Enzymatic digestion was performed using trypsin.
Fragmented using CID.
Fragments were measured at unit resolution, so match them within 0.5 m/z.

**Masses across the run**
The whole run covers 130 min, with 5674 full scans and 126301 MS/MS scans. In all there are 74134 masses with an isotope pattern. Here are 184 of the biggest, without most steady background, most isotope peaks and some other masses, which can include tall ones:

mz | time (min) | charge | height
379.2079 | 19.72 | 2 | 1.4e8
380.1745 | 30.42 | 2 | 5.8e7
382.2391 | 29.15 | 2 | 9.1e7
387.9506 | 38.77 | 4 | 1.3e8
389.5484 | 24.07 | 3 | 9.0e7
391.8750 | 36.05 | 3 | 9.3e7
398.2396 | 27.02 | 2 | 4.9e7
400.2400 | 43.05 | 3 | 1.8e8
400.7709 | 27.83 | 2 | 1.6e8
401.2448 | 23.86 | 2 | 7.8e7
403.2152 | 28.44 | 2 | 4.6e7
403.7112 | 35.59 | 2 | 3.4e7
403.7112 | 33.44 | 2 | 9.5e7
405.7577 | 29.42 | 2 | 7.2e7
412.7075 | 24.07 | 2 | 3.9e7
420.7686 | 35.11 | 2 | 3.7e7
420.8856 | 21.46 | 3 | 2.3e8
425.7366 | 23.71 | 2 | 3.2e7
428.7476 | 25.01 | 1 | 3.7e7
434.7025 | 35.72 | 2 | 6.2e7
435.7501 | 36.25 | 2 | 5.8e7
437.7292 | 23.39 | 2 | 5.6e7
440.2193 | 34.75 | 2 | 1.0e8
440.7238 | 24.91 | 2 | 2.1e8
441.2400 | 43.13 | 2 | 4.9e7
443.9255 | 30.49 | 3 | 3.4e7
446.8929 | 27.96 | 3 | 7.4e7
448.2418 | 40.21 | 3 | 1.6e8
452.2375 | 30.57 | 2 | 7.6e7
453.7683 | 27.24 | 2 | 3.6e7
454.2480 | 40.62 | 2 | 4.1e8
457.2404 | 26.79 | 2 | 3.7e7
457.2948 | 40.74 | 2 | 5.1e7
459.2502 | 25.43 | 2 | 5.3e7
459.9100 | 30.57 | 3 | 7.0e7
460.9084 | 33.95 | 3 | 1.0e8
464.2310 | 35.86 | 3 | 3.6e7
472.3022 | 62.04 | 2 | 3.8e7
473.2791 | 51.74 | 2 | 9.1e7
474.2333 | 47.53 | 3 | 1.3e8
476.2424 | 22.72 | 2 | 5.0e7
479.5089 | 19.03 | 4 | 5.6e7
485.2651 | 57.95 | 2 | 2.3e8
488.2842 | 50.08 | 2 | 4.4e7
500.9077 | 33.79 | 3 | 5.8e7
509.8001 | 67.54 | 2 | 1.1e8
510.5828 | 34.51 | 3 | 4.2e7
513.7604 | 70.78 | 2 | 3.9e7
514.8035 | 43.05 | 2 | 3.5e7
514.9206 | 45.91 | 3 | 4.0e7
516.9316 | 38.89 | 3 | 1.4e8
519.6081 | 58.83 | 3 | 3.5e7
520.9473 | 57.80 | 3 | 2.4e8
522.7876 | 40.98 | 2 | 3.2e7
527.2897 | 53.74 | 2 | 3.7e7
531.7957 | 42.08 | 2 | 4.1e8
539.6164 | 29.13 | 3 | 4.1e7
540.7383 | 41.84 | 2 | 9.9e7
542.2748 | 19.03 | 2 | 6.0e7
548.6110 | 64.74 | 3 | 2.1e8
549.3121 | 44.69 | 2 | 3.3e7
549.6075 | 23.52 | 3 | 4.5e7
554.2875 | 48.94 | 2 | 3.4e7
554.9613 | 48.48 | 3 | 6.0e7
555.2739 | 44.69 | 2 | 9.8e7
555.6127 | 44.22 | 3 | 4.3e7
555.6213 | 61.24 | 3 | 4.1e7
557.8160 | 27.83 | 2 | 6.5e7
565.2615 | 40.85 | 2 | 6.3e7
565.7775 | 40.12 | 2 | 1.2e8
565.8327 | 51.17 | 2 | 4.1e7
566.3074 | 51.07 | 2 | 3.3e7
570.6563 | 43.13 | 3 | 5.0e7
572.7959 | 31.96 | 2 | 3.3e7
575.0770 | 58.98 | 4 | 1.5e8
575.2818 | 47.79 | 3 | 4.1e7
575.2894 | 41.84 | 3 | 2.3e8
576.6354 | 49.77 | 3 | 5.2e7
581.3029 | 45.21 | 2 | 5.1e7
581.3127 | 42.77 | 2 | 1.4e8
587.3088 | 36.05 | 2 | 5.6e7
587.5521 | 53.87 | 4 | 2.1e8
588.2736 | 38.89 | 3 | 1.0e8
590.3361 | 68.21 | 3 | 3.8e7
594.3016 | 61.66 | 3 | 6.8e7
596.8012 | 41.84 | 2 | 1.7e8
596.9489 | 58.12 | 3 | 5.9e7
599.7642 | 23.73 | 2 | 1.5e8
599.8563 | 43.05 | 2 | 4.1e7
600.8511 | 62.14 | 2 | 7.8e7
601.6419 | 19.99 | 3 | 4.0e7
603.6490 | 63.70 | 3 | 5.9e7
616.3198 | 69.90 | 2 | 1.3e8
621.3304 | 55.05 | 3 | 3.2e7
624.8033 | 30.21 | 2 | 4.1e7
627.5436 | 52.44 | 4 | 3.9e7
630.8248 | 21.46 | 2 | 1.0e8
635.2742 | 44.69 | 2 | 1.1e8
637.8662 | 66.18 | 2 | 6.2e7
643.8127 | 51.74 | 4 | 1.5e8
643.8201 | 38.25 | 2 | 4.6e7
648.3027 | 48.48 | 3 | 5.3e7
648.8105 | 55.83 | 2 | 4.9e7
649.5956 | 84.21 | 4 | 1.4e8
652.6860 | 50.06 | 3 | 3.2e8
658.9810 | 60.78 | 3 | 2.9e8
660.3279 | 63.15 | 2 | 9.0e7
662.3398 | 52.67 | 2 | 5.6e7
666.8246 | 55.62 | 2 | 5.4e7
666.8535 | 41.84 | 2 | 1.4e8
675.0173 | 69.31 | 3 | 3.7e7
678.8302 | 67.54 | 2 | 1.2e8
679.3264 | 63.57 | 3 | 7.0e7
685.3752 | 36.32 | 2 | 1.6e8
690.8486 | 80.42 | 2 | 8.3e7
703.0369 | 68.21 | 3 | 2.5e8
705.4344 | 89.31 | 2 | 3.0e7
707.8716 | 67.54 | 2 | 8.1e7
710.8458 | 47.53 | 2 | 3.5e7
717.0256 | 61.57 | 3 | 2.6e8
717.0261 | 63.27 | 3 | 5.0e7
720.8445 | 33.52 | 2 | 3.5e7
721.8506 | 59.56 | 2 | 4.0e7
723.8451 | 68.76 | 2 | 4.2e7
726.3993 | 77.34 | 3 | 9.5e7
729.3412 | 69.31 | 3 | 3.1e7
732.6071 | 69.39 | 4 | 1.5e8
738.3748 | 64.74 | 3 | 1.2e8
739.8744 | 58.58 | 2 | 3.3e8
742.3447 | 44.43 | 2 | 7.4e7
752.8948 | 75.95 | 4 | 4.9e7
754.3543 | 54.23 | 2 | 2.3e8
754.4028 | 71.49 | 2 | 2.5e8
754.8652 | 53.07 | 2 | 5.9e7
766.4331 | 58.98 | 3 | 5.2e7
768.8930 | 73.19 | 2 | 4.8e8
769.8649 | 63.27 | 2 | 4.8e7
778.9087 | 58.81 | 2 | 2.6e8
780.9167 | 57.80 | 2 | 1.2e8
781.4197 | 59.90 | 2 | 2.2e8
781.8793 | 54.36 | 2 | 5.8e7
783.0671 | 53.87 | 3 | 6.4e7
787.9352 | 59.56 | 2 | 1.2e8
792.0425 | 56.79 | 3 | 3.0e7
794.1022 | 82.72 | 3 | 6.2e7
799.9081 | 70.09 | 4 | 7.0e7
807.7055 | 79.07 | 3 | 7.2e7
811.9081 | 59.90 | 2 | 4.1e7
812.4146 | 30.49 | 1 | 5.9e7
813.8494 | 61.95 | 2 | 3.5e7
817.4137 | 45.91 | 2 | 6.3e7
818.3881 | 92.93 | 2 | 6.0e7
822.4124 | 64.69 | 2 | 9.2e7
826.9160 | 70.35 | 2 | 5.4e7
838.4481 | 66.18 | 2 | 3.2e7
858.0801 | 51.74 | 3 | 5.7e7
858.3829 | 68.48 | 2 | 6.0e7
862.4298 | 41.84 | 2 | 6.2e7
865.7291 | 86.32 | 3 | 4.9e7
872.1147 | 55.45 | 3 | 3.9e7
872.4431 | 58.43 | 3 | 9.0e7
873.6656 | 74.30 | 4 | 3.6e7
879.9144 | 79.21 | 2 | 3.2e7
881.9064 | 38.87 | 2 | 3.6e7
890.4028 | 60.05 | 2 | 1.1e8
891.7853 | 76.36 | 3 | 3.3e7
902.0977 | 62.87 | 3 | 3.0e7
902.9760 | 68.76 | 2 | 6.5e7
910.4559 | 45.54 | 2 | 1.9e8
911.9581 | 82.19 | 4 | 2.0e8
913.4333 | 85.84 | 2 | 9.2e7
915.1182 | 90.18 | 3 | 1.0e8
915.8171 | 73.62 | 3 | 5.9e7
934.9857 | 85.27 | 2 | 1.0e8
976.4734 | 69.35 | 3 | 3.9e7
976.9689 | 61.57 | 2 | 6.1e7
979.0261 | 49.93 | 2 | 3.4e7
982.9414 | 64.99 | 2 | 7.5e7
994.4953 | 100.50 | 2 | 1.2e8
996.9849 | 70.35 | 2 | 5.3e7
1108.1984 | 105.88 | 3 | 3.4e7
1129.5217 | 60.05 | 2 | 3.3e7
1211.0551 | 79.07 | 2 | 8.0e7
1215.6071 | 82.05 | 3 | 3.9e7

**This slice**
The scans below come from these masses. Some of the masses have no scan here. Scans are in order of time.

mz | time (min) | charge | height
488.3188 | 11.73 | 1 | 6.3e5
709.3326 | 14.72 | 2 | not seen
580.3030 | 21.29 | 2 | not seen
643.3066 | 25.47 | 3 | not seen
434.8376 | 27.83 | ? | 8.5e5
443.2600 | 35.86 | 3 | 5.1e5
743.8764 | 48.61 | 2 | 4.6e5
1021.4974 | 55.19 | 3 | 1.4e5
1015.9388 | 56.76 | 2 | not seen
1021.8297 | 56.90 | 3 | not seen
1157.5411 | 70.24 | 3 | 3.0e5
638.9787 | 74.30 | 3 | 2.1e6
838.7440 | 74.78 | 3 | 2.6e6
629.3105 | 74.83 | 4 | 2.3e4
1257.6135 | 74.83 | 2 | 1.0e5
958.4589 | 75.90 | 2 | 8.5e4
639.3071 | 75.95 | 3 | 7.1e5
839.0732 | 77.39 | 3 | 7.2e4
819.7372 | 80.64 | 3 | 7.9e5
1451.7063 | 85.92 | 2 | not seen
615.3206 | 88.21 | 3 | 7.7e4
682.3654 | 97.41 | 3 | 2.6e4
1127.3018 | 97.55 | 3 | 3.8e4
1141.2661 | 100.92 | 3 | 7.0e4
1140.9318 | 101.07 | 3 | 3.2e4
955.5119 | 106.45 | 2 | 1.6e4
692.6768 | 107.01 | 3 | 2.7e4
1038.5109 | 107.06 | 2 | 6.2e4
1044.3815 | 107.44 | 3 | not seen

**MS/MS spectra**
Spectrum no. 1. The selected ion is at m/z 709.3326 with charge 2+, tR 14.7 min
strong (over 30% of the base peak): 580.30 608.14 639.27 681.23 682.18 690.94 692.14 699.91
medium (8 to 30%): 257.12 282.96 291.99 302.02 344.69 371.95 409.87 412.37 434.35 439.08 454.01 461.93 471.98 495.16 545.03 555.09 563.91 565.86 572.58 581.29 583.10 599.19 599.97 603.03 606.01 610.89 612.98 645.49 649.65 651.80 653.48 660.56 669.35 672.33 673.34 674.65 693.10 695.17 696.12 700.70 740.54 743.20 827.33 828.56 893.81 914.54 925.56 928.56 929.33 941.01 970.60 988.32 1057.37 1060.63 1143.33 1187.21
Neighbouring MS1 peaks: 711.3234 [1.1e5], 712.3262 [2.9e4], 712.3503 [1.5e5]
Marked peaks:
ion	m/z
y3 +HQK	412.37
y5 +NL	639.27
y6 +T	740.54
y7 +S	827.33
y8 +T	928.56
y9 +E	1057.37
y11^2 +GT	608.14
b11	1143.33
y2-18	257.12
p-18^2	699.91
What it could be:
- SDGTETSTNLHQK	98%

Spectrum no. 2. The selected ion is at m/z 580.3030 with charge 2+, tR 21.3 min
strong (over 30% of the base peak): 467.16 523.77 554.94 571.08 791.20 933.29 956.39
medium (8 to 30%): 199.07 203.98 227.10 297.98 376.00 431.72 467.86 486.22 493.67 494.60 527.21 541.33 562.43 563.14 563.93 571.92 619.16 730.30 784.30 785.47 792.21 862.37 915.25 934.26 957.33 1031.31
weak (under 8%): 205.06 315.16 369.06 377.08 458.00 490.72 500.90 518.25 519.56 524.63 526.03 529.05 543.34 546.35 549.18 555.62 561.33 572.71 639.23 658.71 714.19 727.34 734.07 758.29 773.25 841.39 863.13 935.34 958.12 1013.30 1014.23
Marked peaks:
ion	m/z
y2 +GK	203.98
y4 +GD	376.00
y6 +KD	619.16
y8 +GD	791.20
y9 +A	862.37
y9^2	431.72
y10 +A	933.29
y10^2	467.16
y11^2 +L	523.77
b2 +LL	227.10
b3 +A	297.98
b4 +A	369.06
b8	784.30
b9 +G	841.39
b10 +D	956.39
b11 +G	1013.30
y8-18	773.25
y10-18	915.25
a2	199.07
p-18^2	571.08
y4 iso1	377.08
b8 iso1	785.47
y8 iso1	792.21
y10 iso1	934.26
b10 iso1	957.33
b11 iso1	1014.23
What it could be:
- LLAAGDKDGDGK	99%

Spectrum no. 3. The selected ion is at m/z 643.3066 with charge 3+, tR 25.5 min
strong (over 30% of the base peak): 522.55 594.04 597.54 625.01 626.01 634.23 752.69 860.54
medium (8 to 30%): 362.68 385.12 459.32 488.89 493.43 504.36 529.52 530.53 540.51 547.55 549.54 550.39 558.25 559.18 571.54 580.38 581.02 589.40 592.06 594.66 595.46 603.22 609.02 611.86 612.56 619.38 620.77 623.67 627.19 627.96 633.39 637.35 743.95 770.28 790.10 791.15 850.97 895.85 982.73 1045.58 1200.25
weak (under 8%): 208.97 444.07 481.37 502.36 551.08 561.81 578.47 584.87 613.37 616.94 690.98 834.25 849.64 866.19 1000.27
Marked peaks:
ion	m/z
y9^2	522.55
y13^2	752.69
y13^3	502.36
y15^2 +SK	860.54
y16^2 +A	895.85
y16^3	597.54
b2 +HA	208.97
b15^2	834.25
y10-18^2	578.47
y13-18^2	743.95
p-18^3	637.35
What it could be:
- HASKPSFEPAFHQDSSR	90%

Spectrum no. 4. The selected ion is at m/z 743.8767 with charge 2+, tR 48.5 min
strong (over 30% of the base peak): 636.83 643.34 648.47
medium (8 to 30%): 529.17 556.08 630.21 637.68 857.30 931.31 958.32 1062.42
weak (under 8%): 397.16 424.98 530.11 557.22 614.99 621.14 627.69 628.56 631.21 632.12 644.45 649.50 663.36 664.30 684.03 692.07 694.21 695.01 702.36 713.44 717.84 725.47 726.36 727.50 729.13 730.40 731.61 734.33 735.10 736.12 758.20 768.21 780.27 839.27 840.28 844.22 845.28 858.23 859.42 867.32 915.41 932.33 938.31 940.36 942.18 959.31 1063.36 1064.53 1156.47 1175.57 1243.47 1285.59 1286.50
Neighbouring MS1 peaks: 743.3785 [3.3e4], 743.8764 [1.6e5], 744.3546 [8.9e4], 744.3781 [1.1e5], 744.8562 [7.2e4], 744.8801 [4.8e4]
Marked peaks:
ion	m/z
y5	529.17
y6 +T	630.21
y8 +DV	844.22
y9 +S	931.31
y10 +M	1062.42
y12^2 +PI	636.83
y13^2 +D	694.21
b5	556.08
b6 +S	643.34
b7 +D	758.20
b8 +V	857.30
b9 +T	958.32
b11 +PT	1156.47
b12 +S	1243.47
b8-18	839.27
b9-18	940.36
a4	397.16
y5 iso1	530.11
b5 iso1	557.22
y6 iso1	631.21
b6 iso1	644.45
b8-18 iso1	840.28
y8 iso1	845.28
b8 iso1	858.23
y9 iso1	932.33
b9 iso1	959.31
y10 iso1	1063.36
What it could be:
- VDPIMSDVTPTSPK	99%

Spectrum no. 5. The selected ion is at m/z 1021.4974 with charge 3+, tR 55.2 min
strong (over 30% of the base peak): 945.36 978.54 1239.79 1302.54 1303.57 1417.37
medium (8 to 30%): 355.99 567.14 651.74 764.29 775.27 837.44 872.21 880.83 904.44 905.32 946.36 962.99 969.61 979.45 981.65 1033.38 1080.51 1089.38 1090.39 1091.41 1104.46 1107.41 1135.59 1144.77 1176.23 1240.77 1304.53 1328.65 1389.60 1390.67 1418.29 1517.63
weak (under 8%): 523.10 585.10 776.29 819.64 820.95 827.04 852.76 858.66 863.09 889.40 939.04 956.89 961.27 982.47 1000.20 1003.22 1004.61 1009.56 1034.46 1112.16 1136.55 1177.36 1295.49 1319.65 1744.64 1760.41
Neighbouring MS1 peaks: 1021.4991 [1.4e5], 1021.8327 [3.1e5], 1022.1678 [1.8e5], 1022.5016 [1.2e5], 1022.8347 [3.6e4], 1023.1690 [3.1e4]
Marked peaks:
ion	m/z
y7	775.27
y8 +E	904.44
y9 +E	1033.38
y10 +A	1104.46
y12 +PT	1302.54
y13 +S	1389.60
y14 +Q	1517.63
y18^2	978.54
y23^2	1239.79
y26^2 +PEE	1417.37
y26^3	945.36
b5	585.10
b10	1107.41
b15^2	837.44
b16^2 +S	880.83
b21^2	1144.77
b25^2	1328.65
y16-17	1744.64
b5-18	567.14
b8-18	889.40
b10-18	1089.38
b10-17	1090.39
b14-18^2	764.29
b21-18^2	1135.59
b25-18^2	1319.65
y12^2 or b12^2	651.74
y7 iso1	776.29
y8 iso1	905.32
y9 iso1	1034.46
b10-17 iso1	1091.41
y12 iso1	1303.57
y13 iso1	1390.67
What it could be:
- QTPEEPPKEAPPEDQSPTAEEPTGIFLK	90%

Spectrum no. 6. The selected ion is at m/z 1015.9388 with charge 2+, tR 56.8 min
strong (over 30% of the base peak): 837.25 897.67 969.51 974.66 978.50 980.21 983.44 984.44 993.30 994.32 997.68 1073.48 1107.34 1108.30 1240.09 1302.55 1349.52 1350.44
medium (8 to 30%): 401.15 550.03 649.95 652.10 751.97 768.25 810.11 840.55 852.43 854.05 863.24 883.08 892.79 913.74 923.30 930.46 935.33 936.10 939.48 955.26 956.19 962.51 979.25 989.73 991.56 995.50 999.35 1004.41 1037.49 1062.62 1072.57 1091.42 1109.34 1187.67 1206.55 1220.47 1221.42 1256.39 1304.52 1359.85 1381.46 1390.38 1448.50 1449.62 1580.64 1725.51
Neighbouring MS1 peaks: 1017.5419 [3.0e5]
Marked peaks:
ion	m/z
y9	993.30
y10 +N	1107.34
y11 +I	1220.47
y12 +E	1349.52
y13 +V	1448.50
b7	810.11
b8 +I	923.30
b9 +N	1037.49
y9 iso1	994.32
y10 iso1	1108.30
y11 iso1	1221.42
y12 iso1	1350.44
y13 iso1	1449.62
What it could be:
- YDATMVEINPM(ox)VEDSDGK via the M+1 peak	65%
- YDATMVEIN(deam)PM(ox)VEDSDGK	5%
Either deamidation, or the instrument picked a heavier isotope.

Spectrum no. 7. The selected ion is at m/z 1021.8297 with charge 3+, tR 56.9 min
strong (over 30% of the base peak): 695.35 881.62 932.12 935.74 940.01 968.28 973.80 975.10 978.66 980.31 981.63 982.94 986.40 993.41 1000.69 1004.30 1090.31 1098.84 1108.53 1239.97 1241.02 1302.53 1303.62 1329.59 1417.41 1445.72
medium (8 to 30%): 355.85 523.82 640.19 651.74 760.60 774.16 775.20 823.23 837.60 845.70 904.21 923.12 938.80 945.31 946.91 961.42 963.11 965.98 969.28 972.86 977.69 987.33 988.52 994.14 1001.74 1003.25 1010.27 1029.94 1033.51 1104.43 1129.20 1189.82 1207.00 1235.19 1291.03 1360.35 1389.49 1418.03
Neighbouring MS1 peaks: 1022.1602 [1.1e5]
Against scan 5, the neutral mass is about 1.00 Da heavier. The peaks in common include that scan's y9, y10, y13, y18^2, y23^2, y26^2 and y26^3.
Marked peaks:
ion	m/z
y9	1033.51
y10 +A	1104.43
y13 +SPT	1389.49
y13^2	695.35
y18^2	978.66
y23^2	1239.97
y26^2 +PEE	1417.41
y26^3	945.31
b10	1108.53
b14^2	774.16
b18^2	980.31
b25^2	1329.59
b23-18^2	1235.19
b12^2 or y12^2	651.74
y16^2 or b16^2	881.62
b12 or y12	1302.53
What it could be:
- Q(deam)TPEEPPKEAPPEDQSPTAEEPTGIFLK	75%

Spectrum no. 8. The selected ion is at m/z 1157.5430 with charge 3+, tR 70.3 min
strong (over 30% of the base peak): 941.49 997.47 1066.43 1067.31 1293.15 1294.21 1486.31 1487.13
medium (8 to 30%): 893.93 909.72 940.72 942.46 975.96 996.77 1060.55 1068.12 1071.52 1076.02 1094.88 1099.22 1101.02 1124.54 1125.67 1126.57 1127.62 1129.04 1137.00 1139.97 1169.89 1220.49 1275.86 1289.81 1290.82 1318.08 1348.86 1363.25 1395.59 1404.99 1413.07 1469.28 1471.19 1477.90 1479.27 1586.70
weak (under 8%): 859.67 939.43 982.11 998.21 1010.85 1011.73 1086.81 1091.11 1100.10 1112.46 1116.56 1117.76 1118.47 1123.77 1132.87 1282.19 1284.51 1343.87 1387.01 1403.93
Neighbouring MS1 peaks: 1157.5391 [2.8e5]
Marked peaks:
ion	m/z
y17^2	1011.73
y18^2 +E	1076.02
y22^2	1284.51
y24^2 +QE	1413.07
y27^2 +SIF	1586.70
y28^3 +Q	1101.02
b24^2	1387.01
b10-17	1071.52
a10	1060.55
y21^2 or b21^2	1220.49
What it could be:
- GLQSIFQEQGMTESVHTWQDHGYLATYTN(deam)K	30%
- GLQSIFQEQGMTESVHTWQDHGYLATYTNK via the M+1 peak	25%
- GLQSIFQEQGMTESVHTWQ(deam)DHGYLATYTNK	15%

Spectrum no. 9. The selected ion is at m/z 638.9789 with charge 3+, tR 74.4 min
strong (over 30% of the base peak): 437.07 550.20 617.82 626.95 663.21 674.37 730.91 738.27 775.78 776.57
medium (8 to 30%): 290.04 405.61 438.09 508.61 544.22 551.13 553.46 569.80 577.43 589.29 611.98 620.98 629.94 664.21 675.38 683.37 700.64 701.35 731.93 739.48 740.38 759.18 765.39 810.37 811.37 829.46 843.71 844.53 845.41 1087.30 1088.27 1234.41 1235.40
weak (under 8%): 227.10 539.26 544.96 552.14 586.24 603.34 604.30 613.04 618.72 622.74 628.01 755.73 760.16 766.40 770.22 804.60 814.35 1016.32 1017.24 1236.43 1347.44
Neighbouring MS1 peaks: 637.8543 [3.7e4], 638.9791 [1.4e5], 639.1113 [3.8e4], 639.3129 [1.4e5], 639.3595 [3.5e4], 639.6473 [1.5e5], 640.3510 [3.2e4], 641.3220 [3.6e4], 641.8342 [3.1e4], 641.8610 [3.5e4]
Marked peaks:
ion	m/z
y2 +DR	290.04
y3 +F	437.07
y4 +L	550.20
y5 +L	663.21
y6 +F	810.37
y6^2	405.61
y9^2 +KEA	569.80
y11^2 +DF	700.64
y12^2 +E	765.39
y13^2 +Q	829.46
b5	629.94
b10^2	626.95
b11^2 +L	683.37
b5-18	611.98
b6-18	759.18
b8-18	1016.32
b8-17	1017.24
b8-18^2	508.61
b9-18	1087.30
b9-18^2	544.22
b10-18	1234.41
b10-18^2	617.82
b11-18	1347.44
b11-18^2	674.37
b12-18^2	730.91
b9^2 or y13^3	553.46
y3 iso1	438.09
y4 iso1	551.13
y5 iso1	664.21
y6 iso1	811.37
b9-18 iso1	1088.27
b10-18 iso1	1235.40
What it could be:
- EQQEDFKEAFLLFDR	90%
- EQQDEFKEAFLLFDR	10%
More than one peptide fits the precursor and some of the fragments.

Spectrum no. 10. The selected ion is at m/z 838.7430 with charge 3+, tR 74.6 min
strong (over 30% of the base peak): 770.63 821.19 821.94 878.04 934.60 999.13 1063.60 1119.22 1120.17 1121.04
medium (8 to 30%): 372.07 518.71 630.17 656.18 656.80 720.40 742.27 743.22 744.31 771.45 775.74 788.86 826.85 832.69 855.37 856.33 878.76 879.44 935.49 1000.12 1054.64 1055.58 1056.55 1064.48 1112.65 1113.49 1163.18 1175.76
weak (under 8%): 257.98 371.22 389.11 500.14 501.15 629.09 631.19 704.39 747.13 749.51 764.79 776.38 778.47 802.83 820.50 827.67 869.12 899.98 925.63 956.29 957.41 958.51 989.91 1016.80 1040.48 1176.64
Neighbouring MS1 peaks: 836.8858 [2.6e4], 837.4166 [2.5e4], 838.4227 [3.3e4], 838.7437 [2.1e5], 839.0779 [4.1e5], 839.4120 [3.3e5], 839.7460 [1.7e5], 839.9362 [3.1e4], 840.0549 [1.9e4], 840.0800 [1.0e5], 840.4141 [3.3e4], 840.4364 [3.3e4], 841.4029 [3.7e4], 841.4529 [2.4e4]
Marked peaks:
ion	m/z
y10^2	656.18
y11^2 +Q	720.40
y12^2 +T	770.63
y13^2 +T	821.19
y14^2 +L	878.04
y15^2 +L	934.60
y18^2 +LEE	1120.17
b6-18	742.27
b7-18	855.37
b8-17	957.41
b18-18^2	1119.22
b19-18^2	1175.76
y16^2 or b16^2	999.13
b17-18^2 or y17-18^2	1054.64
y17^2 or b17^2	1063.60
What it could be:
- QFLEELLTTQC(cam)DRFSQEEIK	99%

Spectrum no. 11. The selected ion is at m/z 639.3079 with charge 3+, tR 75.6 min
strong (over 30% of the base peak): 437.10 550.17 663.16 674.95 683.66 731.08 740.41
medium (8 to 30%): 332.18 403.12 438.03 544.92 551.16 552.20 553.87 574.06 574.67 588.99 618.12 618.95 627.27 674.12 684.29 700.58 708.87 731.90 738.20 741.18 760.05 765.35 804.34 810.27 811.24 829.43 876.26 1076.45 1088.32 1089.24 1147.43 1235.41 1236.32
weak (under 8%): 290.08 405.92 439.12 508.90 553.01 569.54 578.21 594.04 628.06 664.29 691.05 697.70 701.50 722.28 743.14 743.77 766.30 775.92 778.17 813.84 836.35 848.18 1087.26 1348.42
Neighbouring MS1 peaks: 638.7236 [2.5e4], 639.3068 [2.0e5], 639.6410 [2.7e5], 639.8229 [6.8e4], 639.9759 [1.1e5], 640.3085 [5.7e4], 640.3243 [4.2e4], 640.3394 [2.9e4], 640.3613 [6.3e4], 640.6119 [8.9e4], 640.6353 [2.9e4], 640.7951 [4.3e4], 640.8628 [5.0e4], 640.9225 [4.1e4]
Relative to scan 9, this peptide measures about 0.99 Da heavier. The peaks in common include scan 9's y3, y4, y5, y6, y9^2, y11^2, y12^2 and y13^2.
Marked peaks:
ion	m/z
y2 +DR	290.08
y3 +F	437.10
y4 +L	550.17
y5 +L	663.16
y5^2	332.18
y6 +F	810.27
y9^2 +KEA	569.54
y11^2 +DF	700.58
y12^2 +E	765.35
y13^2 +Q	829.43
b6	778.17
b9^2 +KEA	553.87
b10^2 +F	627.27
b11^2 +L	683.66
b12^2 +L	740.41
b13^2 +F	813.84
b6-18	760.05
b9-18	1088.32
b10-18	1235.41
b10-18^2	618.12
b11-18	1348.42
b11-18^2	674.95
b12-18^2	731.08
y3 iso1	438.03
y4 iso1	551.16
y5 iso1	664.29
y6 iso1	811.24
b9-18 iso1	1089.24
b10-18 iso1	1236.32
What it could be:
- EQ(deam)QEDFKEAFLLFDR	80%
- EQQ(deam)EDFKEAFLLFDR	15%
Too few site-determining ions to place the modification firmly.

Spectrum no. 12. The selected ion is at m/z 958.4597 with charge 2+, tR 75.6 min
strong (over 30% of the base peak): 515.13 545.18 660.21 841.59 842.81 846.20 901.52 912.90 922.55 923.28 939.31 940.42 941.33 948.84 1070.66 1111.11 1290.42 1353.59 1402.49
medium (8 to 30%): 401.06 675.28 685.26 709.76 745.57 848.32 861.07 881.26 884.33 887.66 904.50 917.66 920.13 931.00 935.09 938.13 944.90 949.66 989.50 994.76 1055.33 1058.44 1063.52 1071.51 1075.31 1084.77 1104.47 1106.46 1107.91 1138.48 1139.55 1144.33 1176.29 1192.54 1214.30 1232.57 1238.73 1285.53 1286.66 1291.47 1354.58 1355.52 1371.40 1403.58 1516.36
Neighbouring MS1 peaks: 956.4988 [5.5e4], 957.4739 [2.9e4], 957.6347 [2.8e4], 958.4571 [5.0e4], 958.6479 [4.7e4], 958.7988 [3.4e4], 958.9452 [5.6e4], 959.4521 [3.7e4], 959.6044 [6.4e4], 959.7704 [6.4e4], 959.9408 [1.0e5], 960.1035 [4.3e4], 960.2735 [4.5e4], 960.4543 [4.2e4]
Marked peaks: -
What it could be: unassigned

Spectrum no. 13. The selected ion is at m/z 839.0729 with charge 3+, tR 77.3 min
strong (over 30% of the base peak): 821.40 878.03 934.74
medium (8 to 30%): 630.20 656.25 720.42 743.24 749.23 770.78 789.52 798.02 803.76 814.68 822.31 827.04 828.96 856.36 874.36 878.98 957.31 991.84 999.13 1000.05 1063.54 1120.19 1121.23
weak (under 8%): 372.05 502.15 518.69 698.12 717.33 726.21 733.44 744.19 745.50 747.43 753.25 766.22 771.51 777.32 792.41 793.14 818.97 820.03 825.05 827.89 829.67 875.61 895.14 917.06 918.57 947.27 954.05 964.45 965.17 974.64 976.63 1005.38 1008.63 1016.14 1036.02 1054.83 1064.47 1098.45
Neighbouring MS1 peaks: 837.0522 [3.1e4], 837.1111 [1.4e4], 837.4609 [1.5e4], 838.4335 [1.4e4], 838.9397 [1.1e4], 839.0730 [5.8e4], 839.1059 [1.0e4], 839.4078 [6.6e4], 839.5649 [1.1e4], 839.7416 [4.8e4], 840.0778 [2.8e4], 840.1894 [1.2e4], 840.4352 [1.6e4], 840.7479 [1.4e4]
Relative to scan 10, this peptide measures about 0.99 Da heavier. Recurring here: that scan's y10^2, y11^2, y12^2, y13^2, y14^2 and y15^2.
Marked peaks:
ion	m/z
y6	733.44
y10^2	656.25
y11^2 +Q	720.42
y12^2 +T	770.78
y13^2 +T	821.40
y14^2 +L	878.03
y15^2 +L	934.74
y16^2 +E	999.13
y17^2 +E	1063.54
b7	874.36
b5-18	630.20
b6-18	743.24
b7-18	856.36
b6-18 iso1	744.19
What it could be:
- Q(deam)FLEELLTTQC(cam)DRFSQEEIK	95%

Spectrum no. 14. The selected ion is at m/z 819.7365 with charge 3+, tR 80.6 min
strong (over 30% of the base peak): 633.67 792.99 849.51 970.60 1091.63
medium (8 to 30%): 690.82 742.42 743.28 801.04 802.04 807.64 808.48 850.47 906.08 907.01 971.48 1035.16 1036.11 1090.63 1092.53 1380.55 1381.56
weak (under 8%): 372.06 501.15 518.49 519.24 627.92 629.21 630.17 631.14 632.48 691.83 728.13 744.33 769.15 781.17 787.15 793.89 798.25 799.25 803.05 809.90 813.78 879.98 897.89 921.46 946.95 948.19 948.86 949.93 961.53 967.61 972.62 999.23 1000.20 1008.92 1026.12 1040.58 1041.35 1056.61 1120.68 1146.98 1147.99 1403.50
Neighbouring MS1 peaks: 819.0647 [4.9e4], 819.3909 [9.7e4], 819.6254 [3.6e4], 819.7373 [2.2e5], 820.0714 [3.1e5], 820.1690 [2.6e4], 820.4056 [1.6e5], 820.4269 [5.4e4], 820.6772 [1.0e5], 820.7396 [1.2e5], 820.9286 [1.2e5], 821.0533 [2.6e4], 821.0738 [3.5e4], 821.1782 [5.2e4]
Against scan 10, the neutral mass is about 57.02 Da lighter. Moved by the same mass, divided by the ion's charge: that scan's y10^2 to 627.92, y13^2 to 792.99, y14^2 to 849.51, y15^2 to 906.08, y18^2 to 1091.63.
Marked peaks:
ion	m/z
y10^2	627.92
y13^2 +TTQ	792.99
y14^2 +L	849.51
y15^2 +L	906.08
y18^2 +LEE	1091.63
b18-18^2	1090.63
y12^2 or b6-18	742.42
y16^2 or b16^2	970.60
y17^2 or b17^2	1035.16
What it could be:
- QFLEELLTTQCDRFSQEEIK	99%

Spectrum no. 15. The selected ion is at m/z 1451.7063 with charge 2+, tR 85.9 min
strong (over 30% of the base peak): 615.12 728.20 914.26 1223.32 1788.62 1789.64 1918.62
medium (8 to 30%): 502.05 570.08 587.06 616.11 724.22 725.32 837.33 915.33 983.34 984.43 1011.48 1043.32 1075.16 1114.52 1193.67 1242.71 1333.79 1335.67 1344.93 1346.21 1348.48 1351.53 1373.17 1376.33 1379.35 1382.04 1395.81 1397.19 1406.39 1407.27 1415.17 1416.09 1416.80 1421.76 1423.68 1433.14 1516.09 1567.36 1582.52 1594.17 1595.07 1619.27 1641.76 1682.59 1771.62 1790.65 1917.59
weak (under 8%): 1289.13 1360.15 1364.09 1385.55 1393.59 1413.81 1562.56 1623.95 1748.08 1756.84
Marked peaks:
ion	m/z
y9	1043.32
y11 +EY	1335.67
y13 +LN	1562.56
y15 +PE	1788.62
y16 +E	1917.59
y21^2	1223.32
b11	1114.52
y15-17	1771.62
b12-18	1193.67
y15 iso1	1789.64
y16 iso1	1918.62
What it could be:
- LAAAMPVAFLEPELNEYNAC(cam)SVYTTK	90%

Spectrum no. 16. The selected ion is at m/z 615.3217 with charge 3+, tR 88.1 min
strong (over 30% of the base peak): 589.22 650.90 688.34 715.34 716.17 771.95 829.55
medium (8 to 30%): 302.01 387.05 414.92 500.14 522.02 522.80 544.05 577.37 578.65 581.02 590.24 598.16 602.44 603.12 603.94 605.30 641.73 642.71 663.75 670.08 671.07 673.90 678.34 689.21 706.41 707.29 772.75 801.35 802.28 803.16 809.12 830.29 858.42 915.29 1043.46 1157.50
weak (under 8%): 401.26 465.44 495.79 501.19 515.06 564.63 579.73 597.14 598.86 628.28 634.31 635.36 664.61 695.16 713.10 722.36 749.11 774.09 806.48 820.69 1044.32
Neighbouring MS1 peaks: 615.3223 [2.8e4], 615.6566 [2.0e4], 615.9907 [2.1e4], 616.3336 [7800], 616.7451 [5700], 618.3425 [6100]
Marked peaks:
ion	m/z
y6	688.34
y7 +L	801.35
y7^2	401.26
y14^2	771.95
b3 +GDE	302.01
b10	1043.46
b11^2 +L	578.65
b12^2 +Q	642.71
y6 iso1	689.21
b10 iso1	1044.32
What it could be:
- GDEGTQQLLTLQSQVAR	90%

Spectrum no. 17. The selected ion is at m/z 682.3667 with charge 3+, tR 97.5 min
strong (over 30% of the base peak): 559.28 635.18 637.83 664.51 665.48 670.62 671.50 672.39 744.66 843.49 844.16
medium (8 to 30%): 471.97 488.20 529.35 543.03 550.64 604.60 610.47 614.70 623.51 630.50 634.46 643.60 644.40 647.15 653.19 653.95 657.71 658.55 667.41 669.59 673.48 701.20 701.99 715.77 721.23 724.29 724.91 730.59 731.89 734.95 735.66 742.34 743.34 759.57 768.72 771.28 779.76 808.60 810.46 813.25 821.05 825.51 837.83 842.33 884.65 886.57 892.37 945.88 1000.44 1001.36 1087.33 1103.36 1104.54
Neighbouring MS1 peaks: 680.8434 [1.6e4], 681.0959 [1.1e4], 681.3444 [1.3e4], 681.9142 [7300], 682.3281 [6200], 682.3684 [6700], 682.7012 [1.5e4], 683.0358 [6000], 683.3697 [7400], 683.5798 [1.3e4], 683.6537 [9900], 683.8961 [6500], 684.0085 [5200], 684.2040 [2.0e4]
Marked peaks:
ion	m/z
y4	488.20
y5 +A	559.28
y8 +DVL	886.57
y9 +N	1000.44
y15^2	837.83
b6	742.34
b7 +T	843.49
b11^2	637.83
b16^2	892.37
What it could be:
- IEKELETVCNDVLALLDK	99%

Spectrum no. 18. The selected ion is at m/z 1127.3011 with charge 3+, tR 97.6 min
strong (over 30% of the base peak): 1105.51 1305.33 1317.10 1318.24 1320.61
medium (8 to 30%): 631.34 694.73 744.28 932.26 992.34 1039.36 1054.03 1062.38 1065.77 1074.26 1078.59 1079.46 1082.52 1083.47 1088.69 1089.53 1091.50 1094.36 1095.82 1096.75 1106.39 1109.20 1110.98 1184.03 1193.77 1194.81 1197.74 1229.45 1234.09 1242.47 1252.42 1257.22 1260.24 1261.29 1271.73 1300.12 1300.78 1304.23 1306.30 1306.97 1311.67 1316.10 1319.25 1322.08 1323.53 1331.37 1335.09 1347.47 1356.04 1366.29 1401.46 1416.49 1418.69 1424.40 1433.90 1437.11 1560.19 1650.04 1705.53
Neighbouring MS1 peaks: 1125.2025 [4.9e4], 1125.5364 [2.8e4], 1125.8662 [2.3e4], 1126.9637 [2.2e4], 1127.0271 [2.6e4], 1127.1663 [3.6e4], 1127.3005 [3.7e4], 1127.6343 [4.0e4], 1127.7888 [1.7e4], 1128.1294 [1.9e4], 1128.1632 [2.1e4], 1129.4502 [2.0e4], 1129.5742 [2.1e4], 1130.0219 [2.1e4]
Marked peaks:
ion	m/z
y5	631.34
y6 +L	744.28
y9 +PQL	1082.52
y18^2	1054.03
y24^2	1335.09
b9	992.34
b10 +L	1105.51
b22^2	1197.74
b24^2 +QL	1318.24
y9 iso1	1083.47
b10 iso1	1106.39
What it could be:
- QVIQQNPALLPALLQQLGQENPQLLQQISR via the M+1 peak	40%
- QVIQQNPALLPALLQQLGQEN(deam)PQLLQQISR	20%
- QVIQQNPALLPALLQQLGQENPQ(deam)LLQQISR	10%

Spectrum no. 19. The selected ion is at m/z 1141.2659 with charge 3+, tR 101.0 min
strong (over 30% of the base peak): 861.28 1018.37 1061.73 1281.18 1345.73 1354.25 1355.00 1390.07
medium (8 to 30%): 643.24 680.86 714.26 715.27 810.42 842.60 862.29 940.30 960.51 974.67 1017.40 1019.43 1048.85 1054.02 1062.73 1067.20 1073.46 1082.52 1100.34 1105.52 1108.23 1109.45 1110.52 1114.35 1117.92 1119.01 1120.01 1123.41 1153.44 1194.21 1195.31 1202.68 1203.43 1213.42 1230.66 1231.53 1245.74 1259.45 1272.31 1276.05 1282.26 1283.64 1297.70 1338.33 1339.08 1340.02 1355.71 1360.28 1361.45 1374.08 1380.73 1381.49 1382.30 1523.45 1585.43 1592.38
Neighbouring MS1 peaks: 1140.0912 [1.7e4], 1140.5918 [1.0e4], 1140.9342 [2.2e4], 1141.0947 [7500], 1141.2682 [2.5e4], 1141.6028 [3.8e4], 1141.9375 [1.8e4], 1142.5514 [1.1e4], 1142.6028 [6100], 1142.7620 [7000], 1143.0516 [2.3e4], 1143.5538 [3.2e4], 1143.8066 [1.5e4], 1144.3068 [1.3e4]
Marked peaks:
ion	m/z
y5	643.24
y6 +A	714.26
y7 +F	861.28
y8 +V	960.51
y9 +G	1017.40
y11 +EL	1259.45
y12^2 +T	680.86
b14^2	810.42
b18^2	974.67
b22^2	1202.68
b23^2 +G	1231.53
b25^2 +VF	1354.25
b26^2 +A	1390.07
b10-18	1109.45
b26-18^2	1380.73
y7 iso1	862.29
b10-18 iso1	1110.52
What it could be:
- VWNPAFDVTPHELITGGIITELGVFAPEELR via the M+1 peak	70%

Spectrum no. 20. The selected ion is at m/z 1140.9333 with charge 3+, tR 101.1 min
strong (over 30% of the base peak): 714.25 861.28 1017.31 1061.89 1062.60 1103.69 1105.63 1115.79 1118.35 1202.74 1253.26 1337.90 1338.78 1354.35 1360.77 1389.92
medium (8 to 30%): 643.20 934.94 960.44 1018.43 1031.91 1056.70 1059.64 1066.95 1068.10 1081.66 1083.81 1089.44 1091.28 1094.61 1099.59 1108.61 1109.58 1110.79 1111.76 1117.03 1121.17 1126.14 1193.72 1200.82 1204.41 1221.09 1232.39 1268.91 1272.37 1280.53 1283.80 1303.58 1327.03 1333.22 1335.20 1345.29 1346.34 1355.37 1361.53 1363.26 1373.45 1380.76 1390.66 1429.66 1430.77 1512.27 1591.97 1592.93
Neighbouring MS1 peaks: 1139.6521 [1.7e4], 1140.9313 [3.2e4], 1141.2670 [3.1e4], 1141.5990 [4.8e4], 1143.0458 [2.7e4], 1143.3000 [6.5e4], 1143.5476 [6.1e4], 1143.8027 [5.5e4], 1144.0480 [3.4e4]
Marked peaks:
ion	m/z
y5	643.20
y6 +A	714.25
y7 +F	861.28
y8 +V	960.44
y9 +G	1017.31
y12 +TEL	1360.77
b20^2	1081.66
b22^2 +EL	1202.74
b24^2 +GV	1280.53
b25^2 +F	1354.35
b26^2 +A	1389.92
b22-18^2	1193.72
b26-18^2	1380.76
y9 iso1	1018.43
What it could be:
- VWNPAFDVTPHELITGGIITELGVFAPEELR	60%

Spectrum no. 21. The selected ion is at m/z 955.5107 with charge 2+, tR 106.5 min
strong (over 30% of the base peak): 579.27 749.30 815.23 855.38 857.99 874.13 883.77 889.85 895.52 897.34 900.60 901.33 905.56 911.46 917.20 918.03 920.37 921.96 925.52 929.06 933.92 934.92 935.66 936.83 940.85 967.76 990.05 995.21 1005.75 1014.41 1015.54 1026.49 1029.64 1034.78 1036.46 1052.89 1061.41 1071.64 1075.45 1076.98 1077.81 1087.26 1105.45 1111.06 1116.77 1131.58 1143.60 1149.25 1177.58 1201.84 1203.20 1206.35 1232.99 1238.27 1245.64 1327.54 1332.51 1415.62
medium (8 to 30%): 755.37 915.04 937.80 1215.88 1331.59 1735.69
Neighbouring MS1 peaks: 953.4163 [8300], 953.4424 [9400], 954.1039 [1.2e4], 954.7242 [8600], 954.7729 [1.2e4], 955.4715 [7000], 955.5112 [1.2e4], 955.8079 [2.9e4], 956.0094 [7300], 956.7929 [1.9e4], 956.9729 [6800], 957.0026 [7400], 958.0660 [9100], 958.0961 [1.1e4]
Marked peaks:
ion	m/z
y7	749.30
y8 +W	935.66
y9 +V	1034.78
y10 +A	1105.45
b16	1735.69
b5 or y5	579.27
b12 or y12	1331.59
What it could be:
- DNVYSILAVWGLGLAYR	90%

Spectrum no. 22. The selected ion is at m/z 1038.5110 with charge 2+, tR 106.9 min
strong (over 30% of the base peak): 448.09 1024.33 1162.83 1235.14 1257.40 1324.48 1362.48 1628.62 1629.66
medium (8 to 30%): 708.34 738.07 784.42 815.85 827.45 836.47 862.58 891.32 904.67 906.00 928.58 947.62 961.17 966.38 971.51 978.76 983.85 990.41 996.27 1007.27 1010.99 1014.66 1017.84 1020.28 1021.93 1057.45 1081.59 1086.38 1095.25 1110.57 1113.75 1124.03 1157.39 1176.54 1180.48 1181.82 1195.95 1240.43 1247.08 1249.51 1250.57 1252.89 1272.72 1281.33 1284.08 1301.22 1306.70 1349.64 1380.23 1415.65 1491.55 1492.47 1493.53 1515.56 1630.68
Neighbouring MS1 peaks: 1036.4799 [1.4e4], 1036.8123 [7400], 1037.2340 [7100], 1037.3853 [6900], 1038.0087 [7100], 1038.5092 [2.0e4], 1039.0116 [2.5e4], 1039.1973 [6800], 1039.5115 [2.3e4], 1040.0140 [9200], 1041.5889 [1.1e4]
Marked peaks:
ion	m/z
y4	448.09
y6 +FL	708.34
y7 +Q	836.47
y9 +CF	1086.38
y10 +Y	1249.51
y11 +L	1362.48
y12 +E	1491.55
b8	827.45
b9 +Y	990.41
b11 +CF	1240.43
b13 +QF	1515.56
b14 +L	1628.62
y8-17	966.38
y10 iso1	1250.57
y12 iso1	1492.47
b14 iso1	1629.66
What it could be:
- ALADDVELYCFQFLPFGK	99%

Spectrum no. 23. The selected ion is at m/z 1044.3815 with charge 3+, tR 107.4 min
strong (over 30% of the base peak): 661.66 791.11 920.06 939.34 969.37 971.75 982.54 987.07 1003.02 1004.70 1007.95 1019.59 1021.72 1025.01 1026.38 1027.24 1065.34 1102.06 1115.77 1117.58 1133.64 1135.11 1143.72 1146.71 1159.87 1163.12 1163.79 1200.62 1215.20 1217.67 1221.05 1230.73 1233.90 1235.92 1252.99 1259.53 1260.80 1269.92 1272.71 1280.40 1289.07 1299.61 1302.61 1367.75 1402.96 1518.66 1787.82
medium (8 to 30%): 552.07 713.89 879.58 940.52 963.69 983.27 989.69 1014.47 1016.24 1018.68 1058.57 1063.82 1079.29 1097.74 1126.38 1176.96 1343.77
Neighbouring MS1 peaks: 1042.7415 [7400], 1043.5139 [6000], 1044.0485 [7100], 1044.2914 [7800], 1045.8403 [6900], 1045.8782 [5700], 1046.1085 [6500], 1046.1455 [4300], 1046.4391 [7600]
Marked peaks: -
What it could be: none found

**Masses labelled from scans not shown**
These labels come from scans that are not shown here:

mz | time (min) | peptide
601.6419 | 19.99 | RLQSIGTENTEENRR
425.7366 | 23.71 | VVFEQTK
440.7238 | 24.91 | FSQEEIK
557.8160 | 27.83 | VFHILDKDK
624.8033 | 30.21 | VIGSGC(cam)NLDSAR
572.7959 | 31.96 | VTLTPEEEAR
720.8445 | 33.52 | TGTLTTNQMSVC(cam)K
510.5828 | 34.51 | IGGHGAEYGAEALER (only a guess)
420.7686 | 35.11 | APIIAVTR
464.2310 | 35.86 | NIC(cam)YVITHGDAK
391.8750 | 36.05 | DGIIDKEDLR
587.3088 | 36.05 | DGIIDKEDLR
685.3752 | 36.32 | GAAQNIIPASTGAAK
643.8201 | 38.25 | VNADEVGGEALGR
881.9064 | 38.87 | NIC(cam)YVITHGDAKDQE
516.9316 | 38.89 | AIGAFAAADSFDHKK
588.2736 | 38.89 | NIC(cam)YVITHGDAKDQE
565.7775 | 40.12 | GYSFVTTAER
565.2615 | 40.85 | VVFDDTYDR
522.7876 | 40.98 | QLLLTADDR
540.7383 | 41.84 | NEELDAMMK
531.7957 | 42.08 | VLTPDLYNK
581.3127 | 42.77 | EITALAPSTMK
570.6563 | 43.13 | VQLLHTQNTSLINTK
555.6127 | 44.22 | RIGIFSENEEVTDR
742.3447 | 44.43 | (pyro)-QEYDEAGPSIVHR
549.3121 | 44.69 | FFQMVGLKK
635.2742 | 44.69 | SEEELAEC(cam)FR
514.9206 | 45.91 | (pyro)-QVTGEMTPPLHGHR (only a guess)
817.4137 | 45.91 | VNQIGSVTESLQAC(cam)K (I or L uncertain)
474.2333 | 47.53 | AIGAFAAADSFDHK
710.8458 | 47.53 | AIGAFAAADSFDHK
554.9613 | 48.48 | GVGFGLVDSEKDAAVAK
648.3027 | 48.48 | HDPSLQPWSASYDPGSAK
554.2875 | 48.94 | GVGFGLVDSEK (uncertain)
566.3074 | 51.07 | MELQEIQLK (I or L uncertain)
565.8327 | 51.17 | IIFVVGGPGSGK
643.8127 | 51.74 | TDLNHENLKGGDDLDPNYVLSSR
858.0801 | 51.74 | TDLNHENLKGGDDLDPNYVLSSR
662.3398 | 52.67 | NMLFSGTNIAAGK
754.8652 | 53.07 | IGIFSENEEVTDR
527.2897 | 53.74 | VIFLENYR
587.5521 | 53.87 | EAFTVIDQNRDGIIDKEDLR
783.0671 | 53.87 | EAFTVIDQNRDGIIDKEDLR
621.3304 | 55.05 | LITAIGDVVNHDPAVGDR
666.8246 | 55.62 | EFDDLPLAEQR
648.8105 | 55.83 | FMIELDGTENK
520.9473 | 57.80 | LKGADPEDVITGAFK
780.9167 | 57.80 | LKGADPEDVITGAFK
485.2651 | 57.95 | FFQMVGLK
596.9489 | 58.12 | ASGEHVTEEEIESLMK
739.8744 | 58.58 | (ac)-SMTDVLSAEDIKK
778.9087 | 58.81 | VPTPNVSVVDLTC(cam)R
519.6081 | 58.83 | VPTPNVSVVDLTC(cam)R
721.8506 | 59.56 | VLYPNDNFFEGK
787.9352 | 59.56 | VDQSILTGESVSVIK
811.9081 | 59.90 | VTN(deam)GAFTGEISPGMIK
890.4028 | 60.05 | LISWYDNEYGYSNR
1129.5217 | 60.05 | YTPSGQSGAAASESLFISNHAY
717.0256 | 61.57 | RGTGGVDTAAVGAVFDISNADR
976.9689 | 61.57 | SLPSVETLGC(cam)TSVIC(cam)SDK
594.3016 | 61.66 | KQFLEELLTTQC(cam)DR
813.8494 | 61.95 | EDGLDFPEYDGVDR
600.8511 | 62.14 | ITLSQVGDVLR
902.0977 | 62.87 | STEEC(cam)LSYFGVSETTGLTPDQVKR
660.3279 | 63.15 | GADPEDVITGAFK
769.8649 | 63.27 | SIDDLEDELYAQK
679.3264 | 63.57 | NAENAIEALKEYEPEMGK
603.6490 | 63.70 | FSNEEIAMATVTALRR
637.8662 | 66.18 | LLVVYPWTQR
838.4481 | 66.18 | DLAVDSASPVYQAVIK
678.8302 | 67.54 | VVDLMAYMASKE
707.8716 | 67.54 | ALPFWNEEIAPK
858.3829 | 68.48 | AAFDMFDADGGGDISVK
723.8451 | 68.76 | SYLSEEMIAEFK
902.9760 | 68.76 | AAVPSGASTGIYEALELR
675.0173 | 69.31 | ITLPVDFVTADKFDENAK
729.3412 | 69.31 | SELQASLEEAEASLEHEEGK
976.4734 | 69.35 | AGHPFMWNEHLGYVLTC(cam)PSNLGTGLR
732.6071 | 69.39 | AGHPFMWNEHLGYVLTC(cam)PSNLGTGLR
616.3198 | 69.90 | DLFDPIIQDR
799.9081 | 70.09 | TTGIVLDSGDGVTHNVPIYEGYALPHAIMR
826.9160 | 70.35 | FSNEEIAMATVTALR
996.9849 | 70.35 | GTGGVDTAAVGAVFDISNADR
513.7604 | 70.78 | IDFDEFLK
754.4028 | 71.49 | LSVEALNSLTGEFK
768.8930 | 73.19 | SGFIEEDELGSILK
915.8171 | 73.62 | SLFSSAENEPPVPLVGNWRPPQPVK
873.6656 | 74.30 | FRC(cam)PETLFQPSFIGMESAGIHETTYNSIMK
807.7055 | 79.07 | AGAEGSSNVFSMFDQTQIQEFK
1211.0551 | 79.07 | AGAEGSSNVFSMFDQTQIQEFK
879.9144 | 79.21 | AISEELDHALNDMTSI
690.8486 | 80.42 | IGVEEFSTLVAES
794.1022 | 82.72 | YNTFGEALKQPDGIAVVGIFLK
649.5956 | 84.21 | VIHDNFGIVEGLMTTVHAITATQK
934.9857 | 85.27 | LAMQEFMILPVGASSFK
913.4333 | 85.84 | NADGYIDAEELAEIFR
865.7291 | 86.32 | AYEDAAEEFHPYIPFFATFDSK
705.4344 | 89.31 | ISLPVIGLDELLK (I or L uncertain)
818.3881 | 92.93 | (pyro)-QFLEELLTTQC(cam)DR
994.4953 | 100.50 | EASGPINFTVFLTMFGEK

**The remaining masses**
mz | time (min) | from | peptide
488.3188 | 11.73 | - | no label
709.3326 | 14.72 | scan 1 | SDGTETSTNLHQK
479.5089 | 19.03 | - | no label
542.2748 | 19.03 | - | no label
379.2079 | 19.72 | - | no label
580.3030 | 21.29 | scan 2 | LLAAGDKDGDGK
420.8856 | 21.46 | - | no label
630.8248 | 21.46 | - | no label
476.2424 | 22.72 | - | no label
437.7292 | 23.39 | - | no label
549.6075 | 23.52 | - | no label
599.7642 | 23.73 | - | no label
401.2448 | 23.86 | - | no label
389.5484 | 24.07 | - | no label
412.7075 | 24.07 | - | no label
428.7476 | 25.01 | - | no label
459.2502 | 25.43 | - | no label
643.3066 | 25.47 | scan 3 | HASKPSFEPAFHQDSSR
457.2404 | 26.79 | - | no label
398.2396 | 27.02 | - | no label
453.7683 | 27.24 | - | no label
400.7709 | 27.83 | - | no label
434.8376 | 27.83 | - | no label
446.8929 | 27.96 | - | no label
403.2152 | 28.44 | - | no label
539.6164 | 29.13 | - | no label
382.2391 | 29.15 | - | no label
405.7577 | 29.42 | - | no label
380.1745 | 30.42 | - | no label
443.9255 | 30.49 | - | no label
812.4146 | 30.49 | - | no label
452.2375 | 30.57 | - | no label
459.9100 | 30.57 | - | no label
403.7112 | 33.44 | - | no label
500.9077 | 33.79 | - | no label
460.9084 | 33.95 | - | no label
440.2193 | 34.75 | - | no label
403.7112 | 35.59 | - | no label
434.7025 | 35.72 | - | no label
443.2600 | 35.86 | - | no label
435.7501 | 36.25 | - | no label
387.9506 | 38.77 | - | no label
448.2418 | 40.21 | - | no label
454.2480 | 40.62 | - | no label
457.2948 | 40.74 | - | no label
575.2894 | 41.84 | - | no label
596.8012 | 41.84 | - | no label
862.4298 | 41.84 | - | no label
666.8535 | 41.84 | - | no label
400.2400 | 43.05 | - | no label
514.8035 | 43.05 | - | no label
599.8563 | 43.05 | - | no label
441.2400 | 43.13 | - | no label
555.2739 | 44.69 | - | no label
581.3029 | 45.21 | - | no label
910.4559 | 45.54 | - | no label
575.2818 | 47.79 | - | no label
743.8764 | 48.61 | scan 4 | VDPIMSDVTPTSPK
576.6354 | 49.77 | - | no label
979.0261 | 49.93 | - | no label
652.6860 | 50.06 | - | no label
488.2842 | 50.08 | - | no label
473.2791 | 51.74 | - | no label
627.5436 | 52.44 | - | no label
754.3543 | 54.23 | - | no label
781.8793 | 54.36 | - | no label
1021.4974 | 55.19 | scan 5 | QTPEEPPKEAPPEDQSPTAEEPTGIFLK
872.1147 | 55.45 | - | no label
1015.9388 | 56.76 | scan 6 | YDATMVEINPM(ox)VEDSDGK via the M+1 peak (uncertain)
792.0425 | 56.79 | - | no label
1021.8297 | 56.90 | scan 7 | Q(deam)TPEEPPKEAPPEDQSPTAEEPTGIFLK (uncertain)
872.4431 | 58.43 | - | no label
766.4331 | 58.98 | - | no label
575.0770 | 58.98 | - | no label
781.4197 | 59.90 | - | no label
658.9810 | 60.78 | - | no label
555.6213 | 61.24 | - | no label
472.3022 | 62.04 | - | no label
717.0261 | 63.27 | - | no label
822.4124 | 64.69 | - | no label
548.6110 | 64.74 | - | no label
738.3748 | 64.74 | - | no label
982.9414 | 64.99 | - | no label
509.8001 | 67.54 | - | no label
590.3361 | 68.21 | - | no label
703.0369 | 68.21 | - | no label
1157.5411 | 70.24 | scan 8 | GLQSIFQEQGMTESVHTWQDHGYLATYTN(deam)K (only a guess)
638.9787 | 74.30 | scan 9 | EQQEDFKEAFLLFDR
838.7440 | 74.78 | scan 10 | QFLEELLTTQC(cam)DRFSQEEIK
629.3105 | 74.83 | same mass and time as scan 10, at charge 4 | QFLEELLTTQC(cam)DRFSQEEIK
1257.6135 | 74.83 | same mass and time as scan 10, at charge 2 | QFLEELLTTQC(cam)DRFSQEEIK
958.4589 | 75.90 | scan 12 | no label
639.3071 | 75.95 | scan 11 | EQ(deam)QEDFKEAFLLFDR (site uncertain)
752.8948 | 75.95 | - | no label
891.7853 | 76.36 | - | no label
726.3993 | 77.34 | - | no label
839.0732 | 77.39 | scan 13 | Q(deam)FLEELLTTQC(cam)DRFSQEEIK
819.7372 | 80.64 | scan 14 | QFLEELLTTQCDRFSQEEIK
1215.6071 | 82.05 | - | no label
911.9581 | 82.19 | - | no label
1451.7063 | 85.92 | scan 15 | LAAAMPVAFLEPELNEYNAC(cam)SVYTTK
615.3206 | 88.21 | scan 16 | GDEGTQQLLTLQSQVAR
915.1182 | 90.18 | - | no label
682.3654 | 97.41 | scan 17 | IEKELETVCNDVLALLDK
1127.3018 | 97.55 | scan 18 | QVIQQNPALLPALLQQLGQENPQLLQQISR via the M+1 peak (only a guess)
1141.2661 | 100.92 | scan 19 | VWNPAFDVTPHELITGGIITELGVFAPEELR via the M+1 peak (uncertain)
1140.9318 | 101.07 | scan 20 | VWNPAFDVTPHELITGGIITELGVFAPEELR (uncertain)
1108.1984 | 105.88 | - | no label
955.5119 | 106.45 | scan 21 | DNVYSILAVWGLGLAYR
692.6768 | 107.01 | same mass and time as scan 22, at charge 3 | ALADDVELYCFQFLPFGK
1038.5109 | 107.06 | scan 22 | ALADDVELYCFQFLPFGK
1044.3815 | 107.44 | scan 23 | no label